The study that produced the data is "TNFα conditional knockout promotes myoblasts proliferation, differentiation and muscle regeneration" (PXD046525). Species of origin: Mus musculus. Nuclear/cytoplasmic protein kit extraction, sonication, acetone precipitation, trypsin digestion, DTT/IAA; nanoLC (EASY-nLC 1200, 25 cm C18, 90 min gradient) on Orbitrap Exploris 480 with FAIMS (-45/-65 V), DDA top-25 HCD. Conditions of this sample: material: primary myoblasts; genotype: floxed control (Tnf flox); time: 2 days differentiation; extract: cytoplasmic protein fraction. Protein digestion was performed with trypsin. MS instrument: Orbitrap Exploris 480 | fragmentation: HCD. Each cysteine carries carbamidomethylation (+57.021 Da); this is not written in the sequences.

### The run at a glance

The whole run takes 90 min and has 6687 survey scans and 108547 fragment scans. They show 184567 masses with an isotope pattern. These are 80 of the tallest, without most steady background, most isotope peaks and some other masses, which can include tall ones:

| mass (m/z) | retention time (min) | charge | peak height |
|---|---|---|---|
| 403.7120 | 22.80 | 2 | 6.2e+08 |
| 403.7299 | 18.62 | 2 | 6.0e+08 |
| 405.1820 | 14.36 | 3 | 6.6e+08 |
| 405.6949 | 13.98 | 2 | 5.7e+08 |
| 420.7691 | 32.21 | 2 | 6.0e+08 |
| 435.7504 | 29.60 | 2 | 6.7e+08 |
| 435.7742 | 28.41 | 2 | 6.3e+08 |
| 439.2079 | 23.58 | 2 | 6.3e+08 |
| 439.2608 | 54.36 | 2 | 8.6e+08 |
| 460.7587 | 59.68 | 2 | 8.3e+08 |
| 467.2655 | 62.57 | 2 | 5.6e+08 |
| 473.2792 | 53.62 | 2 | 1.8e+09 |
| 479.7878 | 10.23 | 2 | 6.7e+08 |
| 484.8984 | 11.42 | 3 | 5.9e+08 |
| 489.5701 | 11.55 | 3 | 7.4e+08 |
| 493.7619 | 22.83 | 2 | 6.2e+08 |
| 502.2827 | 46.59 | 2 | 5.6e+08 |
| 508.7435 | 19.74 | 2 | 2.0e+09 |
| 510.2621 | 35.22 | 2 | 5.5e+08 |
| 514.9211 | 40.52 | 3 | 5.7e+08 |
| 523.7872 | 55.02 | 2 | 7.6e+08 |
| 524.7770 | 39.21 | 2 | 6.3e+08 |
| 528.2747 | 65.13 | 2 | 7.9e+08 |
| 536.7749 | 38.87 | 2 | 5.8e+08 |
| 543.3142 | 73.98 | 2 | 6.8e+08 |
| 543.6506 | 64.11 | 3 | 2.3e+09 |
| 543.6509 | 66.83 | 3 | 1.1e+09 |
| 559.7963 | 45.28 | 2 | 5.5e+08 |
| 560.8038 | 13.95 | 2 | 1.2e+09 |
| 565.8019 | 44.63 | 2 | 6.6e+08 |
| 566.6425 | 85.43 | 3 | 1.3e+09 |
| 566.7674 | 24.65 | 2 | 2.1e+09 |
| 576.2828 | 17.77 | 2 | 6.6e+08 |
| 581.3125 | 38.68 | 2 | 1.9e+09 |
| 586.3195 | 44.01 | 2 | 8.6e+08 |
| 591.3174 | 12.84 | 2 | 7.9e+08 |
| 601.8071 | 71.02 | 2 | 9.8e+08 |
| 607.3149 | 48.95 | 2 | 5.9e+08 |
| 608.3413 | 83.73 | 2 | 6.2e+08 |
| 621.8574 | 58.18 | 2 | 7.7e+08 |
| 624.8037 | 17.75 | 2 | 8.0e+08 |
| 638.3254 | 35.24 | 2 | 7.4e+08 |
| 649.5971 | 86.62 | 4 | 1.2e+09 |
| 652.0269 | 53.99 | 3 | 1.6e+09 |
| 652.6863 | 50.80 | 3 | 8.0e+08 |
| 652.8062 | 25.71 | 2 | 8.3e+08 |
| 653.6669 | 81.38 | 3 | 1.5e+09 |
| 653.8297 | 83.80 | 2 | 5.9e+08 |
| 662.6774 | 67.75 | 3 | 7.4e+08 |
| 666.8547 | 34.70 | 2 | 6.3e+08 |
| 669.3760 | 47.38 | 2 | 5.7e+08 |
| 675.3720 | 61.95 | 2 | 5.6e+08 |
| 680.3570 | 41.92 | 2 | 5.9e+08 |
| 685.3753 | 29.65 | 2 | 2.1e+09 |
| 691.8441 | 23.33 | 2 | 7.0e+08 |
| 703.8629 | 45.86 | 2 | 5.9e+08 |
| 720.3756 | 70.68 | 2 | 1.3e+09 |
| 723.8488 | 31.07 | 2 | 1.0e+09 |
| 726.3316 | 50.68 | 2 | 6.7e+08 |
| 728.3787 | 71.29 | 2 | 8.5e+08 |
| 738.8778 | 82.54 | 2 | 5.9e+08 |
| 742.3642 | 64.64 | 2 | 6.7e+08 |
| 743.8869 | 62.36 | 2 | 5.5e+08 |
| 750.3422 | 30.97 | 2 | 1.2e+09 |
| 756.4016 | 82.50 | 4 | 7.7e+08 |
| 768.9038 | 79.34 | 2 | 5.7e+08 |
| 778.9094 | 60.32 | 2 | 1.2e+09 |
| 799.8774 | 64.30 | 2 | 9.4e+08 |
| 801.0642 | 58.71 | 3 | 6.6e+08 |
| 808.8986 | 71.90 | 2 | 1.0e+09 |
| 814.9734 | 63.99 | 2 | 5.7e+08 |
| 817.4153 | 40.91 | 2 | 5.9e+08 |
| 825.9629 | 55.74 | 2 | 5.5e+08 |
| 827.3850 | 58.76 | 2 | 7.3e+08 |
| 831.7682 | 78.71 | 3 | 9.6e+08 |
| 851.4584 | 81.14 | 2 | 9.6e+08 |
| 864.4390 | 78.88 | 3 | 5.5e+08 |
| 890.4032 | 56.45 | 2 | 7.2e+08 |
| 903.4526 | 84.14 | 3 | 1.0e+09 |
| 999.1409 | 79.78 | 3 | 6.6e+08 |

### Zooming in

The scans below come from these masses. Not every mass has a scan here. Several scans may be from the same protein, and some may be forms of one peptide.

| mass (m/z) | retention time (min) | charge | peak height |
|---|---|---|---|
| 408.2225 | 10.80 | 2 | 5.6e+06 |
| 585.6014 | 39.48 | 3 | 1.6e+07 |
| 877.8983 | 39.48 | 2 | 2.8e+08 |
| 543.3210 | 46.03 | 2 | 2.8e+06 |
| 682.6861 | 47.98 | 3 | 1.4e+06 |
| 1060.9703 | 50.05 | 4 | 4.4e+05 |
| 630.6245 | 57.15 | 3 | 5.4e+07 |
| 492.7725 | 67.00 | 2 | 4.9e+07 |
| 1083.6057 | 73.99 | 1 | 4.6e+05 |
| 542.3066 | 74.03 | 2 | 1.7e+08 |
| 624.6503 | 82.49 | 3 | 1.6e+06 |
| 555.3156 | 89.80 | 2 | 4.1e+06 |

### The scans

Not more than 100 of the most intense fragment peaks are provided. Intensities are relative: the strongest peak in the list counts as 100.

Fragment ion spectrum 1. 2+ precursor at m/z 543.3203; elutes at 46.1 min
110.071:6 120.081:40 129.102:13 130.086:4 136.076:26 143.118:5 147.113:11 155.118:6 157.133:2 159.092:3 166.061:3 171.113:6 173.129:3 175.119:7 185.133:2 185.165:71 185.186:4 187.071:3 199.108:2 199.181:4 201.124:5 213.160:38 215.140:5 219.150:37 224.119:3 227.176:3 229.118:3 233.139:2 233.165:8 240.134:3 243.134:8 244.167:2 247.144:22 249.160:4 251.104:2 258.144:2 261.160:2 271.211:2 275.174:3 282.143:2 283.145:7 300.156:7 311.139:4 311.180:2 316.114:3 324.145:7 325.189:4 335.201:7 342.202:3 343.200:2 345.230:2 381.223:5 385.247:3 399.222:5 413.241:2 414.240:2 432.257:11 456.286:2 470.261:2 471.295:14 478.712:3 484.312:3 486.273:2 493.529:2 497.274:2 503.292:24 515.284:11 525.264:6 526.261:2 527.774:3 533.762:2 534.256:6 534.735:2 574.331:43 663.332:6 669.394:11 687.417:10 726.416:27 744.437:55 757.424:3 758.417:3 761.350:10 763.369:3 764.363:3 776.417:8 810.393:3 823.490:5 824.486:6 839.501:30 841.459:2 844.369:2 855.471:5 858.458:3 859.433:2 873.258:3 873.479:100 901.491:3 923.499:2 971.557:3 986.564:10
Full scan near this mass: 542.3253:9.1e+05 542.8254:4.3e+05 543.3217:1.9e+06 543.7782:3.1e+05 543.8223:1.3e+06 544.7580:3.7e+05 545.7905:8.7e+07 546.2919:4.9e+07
Peptide candidates: {"VLEGLAASGLR": 0.99}
Source protein: tRNA (guanine(26)-N(2))-dimethyltransferase (Trmt1, Q3TX08)
Peak labels:
175.119,y1 +R
432.257,y4 +SGL
503.292,y5 +A
574.331,y6 +A
687.417,y7 +L
744.437,y8 +G
873.479,y9 +E
986.564,y10 +L
213.160,b2 +VL
342.202,b3 +E
399.222,b4 +G
486.273,y5-17
855.471,y9-18
185.165,a2
143.118,int. GL-28
171.113,int. GL
187.071,int. EG
215.140,int. LE-28
240.134,int. SGL-18
243.134,int. LE
258.144,int. SGL
282.143,int. LEG-18
300.156,int. LEG
343.200,int. LAAS
413.241,int. LEGL

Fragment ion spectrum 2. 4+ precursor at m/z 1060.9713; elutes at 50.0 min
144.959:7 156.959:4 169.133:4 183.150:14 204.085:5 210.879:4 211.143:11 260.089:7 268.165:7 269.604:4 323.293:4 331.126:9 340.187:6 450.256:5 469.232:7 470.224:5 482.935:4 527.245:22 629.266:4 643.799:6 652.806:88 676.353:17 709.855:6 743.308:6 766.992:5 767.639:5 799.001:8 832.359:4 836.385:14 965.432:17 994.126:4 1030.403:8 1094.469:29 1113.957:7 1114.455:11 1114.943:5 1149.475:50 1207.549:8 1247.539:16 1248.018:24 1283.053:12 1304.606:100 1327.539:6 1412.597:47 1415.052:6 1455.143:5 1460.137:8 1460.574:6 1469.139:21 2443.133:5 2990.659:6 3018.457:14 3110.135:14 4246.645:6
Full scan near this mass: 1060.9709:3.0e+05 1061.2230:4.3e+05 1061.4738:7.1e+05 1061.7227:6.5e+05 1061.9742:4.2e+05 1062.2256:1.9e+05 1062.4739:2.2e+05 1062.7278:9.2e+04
Peptide candidates: {"FKEGTCQLGDQCCYSHSPAAPVASGDIPIEECPETTTK": 0.90}
Source protein: tRNA (guanine(26)-N(2))-dimethyltransferase (Trmt1, Q3TX08)
Peak labels:
450.256,y4
676.353,y6 +PE
836.385,y7 +C
965.432,y8 +E
1094.469,y9 +E
1207.549,y10 +I
1304.606,y11 +P
652.806,y11^2
1113.957,b19^2
1149.475,b20^2 +A
799.001,b21^3 +P
1247.539,b22^2 +V
1283.053,b23^2 +A
1412.597,b26^2 +SGD
1469.139,b27^2 +I
643.799,y11-18^2
1460.137,b27-18^2
183.150,int. IP-28
211.143,int. IP
260.089,int. SGD
268.165,int. APV
331.126,int. ASGD
340.187,int. PIE
469.232,int. PIEE
527.245,int. PVASGD
629.266,int. PIEEC
1114.455,b19^2 13C

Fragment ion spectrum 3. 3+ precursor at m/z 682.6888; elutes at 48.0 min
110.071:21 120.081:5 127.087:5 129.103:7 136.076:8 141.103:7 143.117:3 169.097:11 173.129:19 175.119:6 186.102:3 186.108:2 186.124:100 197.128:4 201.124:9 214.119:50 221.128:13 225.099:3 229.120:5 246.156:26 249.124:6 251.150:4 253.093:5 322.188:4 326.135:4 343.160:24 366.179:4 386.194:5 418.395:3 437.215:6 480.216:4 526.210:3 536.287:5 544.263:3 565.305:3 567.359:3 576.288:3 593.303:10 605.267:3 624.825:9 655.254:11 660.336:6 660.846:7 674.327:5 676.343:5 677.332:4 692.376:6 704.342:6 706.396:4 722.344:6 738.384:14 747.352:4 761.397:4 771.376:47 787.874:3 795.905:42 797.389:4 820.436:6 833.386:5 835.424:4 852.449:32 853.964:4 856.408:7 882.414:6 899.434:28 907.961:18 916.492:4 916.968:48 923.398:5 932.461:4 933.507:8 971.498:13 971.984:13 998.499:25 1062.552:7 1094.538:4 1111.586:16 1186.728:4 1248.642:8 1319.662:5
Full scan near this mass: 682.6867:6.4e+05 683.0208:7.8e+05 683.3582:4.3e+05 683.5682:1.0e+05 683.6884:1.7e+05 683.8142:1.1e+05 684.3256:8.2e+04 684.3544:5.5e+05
Peptide candidates: {"NVELN(deam)GVAHLVQPNQADAR": 0.90}
Source protein: tRNA (guanine(26)-N(2))-dimethyltransferase (Trmt1, Q3TX08)
Peak labels:
175.119,y1 +R
246.156,y2 +A
674.327,y6
771.376,y7 +P
386.194,y7^2
899.434,y8 +Q
998.499,y9 +V
1111.586,y10 +L
1248.642,y11 +H
624.825,y11^2
1319.662,y12 +A
660.336,y12^2
738.384,y14^2 +GV
795.905,y15^2 +N(deam)
852.449,y16^2 +L
916.968,y17^2 +E
214.119,b2 +NV
343.160,b3 +E
882.414,y8-17
907.961,y17-18^2
326.135,b3-17
565.305,b11-18^2
186.124,a2
201.124,int. VE-28
229.120,int. VE
251.150,int. HL
322.188,int. AHL
110.071,immonium H

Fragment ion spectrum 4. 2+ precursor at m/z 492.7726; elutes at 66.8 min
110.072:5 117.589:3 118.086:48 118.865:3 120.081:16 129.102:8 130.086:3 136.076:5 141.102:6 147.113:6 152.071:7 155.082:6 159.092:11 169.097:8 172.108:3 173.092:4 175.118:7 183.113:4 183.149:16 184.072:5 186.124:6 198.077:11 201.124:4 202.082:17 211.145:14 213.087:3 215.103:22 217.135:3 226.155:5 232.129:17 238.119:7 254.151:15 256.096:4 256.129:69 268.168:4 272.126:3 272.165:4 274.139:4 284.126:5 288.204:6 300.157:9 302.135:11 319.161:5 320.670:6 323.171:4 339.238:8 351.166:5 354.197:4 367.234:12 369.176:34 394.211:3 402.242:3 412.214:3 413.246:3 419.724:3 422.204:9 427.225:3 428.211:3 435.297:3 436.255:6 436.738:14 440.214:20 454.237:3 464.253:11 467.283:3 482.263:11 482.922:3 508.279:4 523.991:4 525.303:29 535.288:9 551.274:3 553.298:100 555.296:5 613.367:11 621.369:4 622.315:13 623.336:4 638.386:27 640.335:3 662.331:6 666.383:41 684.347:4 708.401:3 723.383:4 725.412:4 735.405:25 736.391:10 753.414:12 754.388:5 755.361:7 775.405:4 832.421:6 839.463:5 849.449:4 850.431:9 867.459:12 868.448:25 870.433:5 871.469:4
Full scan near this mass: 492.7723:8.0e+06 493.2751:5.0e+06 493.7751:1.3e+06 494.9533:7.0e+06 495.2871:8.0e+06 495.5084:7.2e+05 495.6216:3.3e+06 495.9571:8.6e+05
Peptide candidates: {"LPGVDALSNV": 0.95}
Source protein: Phosphoglycerate kinase 1 (Pgk1, P09411)
Peak labels:
118.086,y1 +V
232.129,y2 +N
319.161,y3 +S
211.145,b2 +LP
268.168,b3 +G
367.234,b4 +V
482.263,b5 +D
553.298,b6 +A
666.383,b7 +L
753.414,b8 +S
867.459,b9 +N
215.103,y2-17
302.135,y3-17
464.253,b5-18
535.288,b6-18
735.405,b8-18
849.449,b9-18
850.431,b9-17
183.149,a2
339.238,a4
525.303,a6
638.386,a7
839.463,a9
254.151,int. PGV
272.126,int. GVD
300.157,int. DAL
369.176,int. PGVD
440.214,int. PGVDA

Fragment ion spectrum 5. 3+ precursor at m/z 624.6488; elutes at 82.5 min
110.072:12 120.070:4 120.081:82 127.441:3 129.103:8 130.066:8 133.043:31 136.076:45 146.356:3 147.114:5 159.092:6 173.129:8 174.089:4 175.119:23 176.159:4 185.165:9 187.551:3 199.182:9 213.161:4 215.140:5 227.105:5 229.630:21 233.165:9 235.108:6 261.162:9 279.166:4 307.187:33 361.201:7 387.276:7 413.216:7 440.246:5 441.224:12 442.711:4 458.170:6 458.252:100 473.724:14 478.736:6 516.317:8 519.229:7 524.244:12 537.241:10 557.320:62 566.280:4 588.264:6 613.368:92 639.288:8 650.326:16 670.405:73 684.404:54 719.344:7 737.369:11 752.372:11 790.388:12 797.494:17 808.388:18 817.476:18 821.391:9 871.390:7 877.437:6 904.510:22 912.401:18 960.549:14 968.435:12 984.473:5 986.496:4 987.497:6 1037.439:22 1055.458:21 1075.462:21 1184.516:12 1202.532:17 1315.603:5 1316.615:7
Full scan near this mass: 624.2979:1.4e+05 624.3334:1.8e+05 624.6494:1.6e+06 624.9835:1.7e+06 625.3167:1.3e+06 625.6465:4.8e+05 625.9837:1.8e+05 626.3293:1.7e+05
Peptide candidates: {"N(deam)GNLHISACSFLVPWR": 0.98}
Source protein: Metalloproteinase inhibitor 1 (Timp1, P12032)
Peak labels:
175.119,y1 +R
361.201,y2 +W
458.252,y3 +P
229.630,y3^2
557.320,y4 +V
279.166,y4^2
670.405,y5 +L
817.476,y6 +F
904.510,y7 +S
537.241,b5
650.326,b6 +I
737.369,b7 +S
808.388,b8 +A
968.435,b9 +C
1055.458,b10 +S
1202.532,b11 +F
1315.603,b12 +L
441.224,y3-17
519.229,b5-18
719.344,b7-18
790.388,b8-18
1037.439,b10-18
1184.516,b11-18
185.165,int. LV-28
213.161,int. LV
233.165,int. FL-28
235.108,int. SF
261.162,int. FL
110.072,immonium H
120.081,immonium F
133.043,immonium C(cam)
159.092,immonium W
1316.615,b12 13C

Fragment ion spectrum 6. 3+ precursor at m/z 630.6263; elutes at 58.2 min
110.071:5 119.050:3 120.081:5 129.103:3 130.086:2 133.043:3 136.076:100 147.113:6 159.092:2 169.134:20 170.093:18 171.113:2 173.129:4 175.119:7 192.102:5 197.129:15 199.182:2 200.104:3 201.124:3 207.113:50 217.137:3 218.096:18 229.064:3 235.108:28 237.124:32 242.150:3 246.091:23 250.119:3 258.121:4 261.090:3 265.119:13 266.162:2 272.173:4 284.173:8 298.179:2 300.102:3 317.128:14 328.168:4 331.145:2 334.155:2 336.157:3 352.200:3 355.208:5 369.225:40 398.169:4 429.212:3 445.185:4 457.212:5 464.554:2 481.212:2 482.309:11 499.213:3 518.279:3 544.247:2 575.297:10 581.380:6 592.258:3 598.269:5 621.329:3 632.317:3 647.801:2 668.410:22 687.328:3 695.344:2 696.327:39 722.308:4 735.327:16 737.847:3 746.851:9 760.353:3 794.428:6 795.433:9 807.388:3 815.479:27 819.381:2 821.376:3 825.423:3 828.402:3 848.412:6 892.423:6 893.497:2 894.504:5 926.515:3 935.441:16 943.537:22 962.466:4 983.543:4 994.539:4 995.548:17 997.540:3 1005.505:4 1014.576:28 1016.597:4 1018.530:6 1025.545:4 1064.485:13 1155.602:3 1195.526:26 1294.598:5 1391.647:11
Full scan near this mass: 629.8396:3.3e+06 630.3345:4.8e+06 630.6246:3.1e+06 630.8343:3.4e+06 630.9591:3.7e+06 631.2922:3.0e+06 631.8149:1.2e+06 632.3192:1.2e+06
Peptide candidates: {"YAYTPVMESLCGYAHK": 0.99}
Source protein: Metalloproteinase inhibitor 1 (Timp1, P12032)
Peak labels:
147.113,y1 +K
284.173,y2 +H
355.208,y3 +A
518.279,y4 +Y
575.297,y5 +G
735.327,y6 +C
848.412,y7 +L
935.441,y8 +S
1064.485,y9 +E
1195.526,y10 +M
598.269,y10^2
1294.598,y11 +V
647.801,y11^2
1391.647,y12 +P
696.327,y12^2
746.851,y13^2 +T
235.108,b2 +YA
398.169,b3 +Y
499.213,b4 +T
695.344,b6 +PV
129.103,y1-18
130.086,y1-17
266.162,y2-18
687.328,y12-18^2
737.847,y13-18^2
819.381,y14-18^2
481.212,b4-18
207.113,a2
169.134,int. PV-28
173.129,int. SL-28
197.129,int. PV
201.124,int. SL
237.124,int. YT-28
261.090,int. ME
265.119,int. YT
298.179,int. TPV
328.168,int. PVM
331.145,int. LCG
336.157,int. AYT
457.212,int. PVME
544.247,int. PVMES
110.071,immonium H
133.043,immonium C(cam)
136.076,immonium Y

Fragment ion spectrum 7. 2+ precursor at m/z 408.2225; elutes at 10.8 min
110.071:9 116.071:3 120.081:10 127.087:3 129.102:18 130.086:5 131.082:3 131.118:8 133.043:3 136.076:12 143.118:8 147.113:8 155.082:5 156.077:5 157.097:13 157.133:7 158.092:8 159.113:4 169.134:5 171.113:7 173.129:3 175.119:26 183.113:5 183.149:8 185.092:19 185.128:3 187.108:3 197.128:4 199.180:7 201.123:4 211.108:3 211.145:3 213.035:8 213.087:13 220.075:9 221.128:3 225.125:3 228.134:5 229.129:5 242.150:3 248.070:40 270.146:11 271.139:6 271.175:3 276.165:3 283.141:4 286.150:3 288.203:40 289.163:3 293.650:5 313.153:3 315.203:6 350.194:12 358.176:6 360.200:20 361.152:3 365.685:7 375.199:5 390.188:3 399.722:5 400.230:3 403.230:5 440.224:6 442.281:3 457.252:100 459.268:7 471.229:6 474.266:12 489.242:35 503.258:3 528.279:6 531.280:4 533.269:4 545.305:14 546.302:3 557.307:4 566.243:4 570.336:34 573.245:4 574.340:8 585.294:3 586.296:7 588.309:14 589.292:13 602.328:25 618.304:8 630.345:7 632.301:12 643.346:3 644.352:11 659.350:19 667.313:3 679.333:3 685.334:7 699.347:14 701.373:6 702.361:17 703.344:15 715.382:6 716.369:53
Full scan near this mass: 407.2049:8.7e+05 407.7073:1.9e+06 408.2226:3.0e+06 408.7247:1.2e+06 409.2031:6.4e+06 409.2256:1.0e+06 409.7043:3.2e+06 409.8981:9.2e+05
Peptide candidates: {"VGNAADIR": 0.99}
Source protein: Metalloproteinase inhibitor 1 (Timp1, P12032)
Peak labels:
175.119,y1 +R
288.203,y2 +I
403.230,y3 +D
474.266,y4 +A
545.305,y5 +A
659.350,y6 +N
716.369,y7 +G
157.097,b2 +VG
271.139,b3 +N
158.092,y1-17
271.175,y2-17
528.279,y5-17
699.347,y7-17
129.102,a2

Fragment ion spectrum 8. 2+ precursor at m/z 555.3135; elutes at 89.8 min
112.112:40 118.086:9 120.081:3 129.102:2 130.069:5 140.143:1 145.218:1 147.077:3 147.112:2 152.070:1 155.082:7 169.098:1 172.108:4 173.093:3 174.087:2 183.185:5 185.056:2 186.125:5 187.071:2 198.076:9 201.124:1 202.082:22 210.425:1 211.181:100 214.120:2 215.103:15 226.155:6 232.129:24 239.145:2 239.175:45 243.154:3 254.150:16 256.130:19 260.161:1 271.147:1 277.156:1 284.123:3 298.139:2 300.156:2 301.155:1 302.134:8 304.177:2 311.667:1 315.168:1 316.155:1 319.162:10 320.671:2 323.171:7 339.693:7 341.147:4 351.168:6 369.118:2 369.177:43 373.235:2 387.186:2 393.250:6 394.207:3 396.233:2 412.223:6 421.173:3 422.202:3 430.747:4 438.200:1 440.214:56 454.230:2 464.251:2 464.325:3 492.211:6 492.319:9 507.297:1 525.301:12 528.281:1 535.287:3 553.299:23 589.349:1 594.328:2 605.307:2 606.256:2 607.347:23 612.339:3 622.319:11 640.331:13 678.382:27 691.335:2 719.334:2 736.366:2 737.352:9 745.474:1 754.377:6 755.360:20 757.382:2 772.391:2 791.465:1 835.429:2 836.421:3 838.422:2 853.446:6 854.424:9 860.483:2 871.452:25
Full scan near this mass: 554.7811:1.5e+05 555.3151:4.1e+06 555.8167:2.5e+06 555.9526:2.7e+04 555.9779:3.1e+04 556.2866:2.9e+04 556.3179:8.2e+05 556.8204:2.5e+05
Relative to scan 4, this peptide measures about 125.08 Da heavier. Shared peaks include scan 4's y1, y2 and y3. Moved by the same mass: that scan's b3 to 393.250 (b4 here), b4 to 492.319 (b5 here), b5 to 607.347 (b6 here), b6 to 678.382 (b7 here), b7 to 791.465 (b8 here).
Peptide candidates: {"(+26)-VLPGVDALSNV": 0.85, "something else": 0.15}
Source protein: Phosphoglycerate kinase 1 (Pgk1, P09411)
Peak labels:
118.086,y1 +V
232.129,y2 +N
319.162,y3 +S
871.452,y9
239.175,b2 +(+26)-VL
393.250,b4 +PG
492.319,b5 +V
607.347,b6 +D
678.382,b7 +A
791.465,b8 +L
214.120,y2-18
215.103,y2-17
302.134,y3-17
853.446,y9-18
854.424,y9-17
860.483,b9-18
211.181,a2
464.325,a5
155.082,int. PG
174.087,int. SN-28
187.071,int. DA
201.124,int. LS
202.082,int. SN
254.150,int. PGV
300.156,int. DAL
315.168,int. LSN
369.177,int. PGVD
387.186,int. DALS
440.214,int. PGVDA
553.299,int. PGVDAL

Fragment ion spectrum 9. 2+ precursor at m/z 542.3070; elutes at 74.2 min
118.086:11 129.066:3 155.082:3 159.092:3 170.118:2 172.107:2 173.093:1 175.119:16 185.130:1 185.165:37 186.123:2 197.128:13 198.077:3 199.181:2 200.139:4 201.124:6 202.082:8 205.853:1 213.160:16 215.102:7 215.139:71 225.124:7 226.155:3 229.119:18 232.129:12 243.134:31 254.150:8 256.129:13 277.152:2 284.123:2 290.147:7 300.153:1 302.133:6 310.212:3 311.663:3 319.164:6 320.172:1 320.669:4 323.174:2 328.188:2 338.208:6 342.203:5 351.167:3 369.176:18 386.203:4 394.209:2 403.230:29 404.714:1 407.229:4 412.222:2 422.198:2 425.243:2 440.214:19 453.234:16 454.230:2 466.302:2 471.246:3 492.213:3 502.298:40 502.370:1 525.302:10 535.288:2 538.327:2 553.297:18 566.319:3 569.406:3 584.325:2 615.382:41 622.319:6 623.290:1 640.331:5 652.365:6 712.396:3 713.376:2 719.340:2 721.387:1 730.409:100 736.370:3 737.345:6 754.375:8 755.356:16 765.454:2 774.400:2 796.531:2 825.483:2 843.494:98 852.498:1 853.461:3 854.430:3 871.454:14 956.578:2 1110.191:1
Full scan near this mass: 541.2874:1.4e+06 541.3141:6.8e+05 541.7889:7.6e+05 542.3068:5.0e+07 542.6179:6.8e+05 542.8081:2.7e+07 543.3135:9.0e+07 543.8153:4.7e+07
Against scan 8, this peptide measures about 26.01 Da lighter. Shared peaks include scan 8's y1, y2, y3 and y9. Shifted by that mass: that scan's b2 to 213.160, b5 to 466.302, b7 to 652.365, b8 to 765.454.
Peptide candidates: {"VLPGVDALSNV": 0.90}
Source protein: Phosphoglycerate kinase 1 (Pgk1, P09411)
Peak labels:
118.086,y1 +V
232.129,y2 +N
319.164,y3 +S
774.400,y8
871.454,y9 +P
213.160,b2 +VL
310.212,b3 +P
466.302,b5 +GV
652.365,b7 +DA
765.454,b8 +L
215.102,y2-17
302.133,y3-17
854.430,y9-17
185.165,a2

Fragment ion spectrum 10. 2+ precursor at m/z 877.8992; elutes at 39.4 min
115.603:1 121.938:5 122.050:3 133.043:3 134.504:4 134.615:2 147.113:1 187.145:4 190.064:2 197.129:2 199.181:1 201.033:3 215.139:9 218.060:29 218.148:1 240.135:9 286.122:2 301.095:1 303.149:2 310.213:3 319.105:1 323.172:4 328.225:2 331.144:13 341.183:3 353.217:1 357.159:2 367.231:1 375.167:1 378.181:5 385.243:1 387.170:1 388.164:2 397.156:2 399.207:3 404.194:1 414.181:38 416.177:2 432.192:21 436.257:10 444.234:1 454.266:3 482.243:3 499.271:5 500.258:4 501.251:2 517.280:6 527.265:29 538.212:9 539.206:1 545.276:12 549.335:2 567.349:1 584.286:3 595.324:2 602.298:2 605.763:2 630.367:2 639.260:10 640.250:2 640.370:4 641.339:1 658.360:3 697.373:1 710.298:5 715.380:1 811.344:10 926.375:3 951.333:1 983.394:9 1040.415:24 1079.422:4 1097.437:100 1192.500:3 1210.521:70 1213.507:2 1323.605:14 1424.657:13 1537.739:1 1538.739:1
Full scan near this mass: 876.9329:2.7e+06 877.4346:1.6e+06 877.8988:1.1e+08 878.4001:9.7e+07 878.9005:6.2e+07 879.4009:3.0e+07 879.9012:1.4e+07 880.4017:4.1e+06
Peptide candidates: {"GCITIIGGGDTATCCAK": 0.99}
Source protein: Phosphoglycerate kinase 1 (Pgk1, P09411)
Peak labels:
147.113,y1 +K
218.148,y2 +A
378.181,y3 +C
538.212,y4 +C
639.260,y5 +T
710.298,y6 +A
811.344,y7 +T
926.375,y8 +D
983.394,y9 +G
1040.415,y10 +G
1097.437,y11 +G
1210.521,y12 +I
605.763,y12^2
1323.605,y13 +I
1424.657,y14 +T
1537.739,y15 +I
218.060,b2 +GC
331.144,b3 +I
432.192,b4 +T
545.276,b5 +I
658.360,b6 +I
715.380,b7 +G
1079.422,y11-18
1192.500,y12-18
414.181,b4-18
527.265,b5-18
697.373,b7-18
190.064,a2
303.149,a3
404.194,a4
517.280,a5
630.367,a6
187.145,int. IT-28
197.129,int. IT-18
215.139,int. IT
310.213,int. ITI-18
328.225,int. ITI
357.159,int. CIT-18
375.167,int. CIT
385.243,int. TIIG
133.043,immonium C(cam)
1538.739,y15 13C

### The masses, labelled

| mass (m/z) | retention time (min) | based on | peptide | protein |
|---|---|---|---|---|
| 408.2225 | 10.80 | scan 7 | VGNAADIR | Timp1 |
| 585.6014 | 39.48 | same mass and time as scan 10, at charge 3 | GCITIIGGGDTATCCAK | Pgk1 |
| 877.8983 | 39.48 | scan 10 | GCITIIGGGDTATCCAK | Pgk1 |
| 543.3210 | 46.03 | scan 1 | VLEGLAASGLR | Trmt1 |
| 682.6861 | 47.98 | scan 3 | NVELN(deam)GVAHLVQPNQADAR | Trmt1 |
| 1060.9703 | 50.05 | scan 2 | FKEGTCQLGDQCCYSHSPAAPVASGDIPIEECPETTTK | Trmt1 |
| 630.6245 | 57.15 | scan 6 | YAYTPVMESLCGYAHK | Timp1 |
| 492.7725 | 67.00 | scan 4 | LPGVDALSNV | Pgk1 |
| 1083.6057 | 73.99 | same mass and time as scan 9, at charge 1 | VLPGVDALSNV | Pgk1 |
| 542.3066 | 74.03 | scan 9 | VLPGVDALSNV | Pgk1 |
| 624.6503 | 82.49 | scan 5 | N(deam)GNLHISACSFLVPWR | Timp1 |
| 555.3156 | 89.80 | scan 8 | (+26)-VLPGVDALSNV | Pgk1 |

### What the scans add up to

- Scans 1, 2 and 3: 3 peptides of tRNA (guanine(26)-N(2))-dimethyltransferase (Trmt1, Q3TX08). These scans cover residues 155-165, 195-213 and 608-645 of its 663 residues.
- Scans 4, 8, 9 and 10: 3 peptides of Phosphoglycerate kinase 1 (Pgk1, P09411). These scans cover residues 366-382 and 407-417 of its 417 residues.
- Scans 5, 6 and 7: 3 peptides of Metalloproteinase inhibitor 1 (Timp1, P12032). These scans cover residues 76-99 and 115-130 of its 205 residues.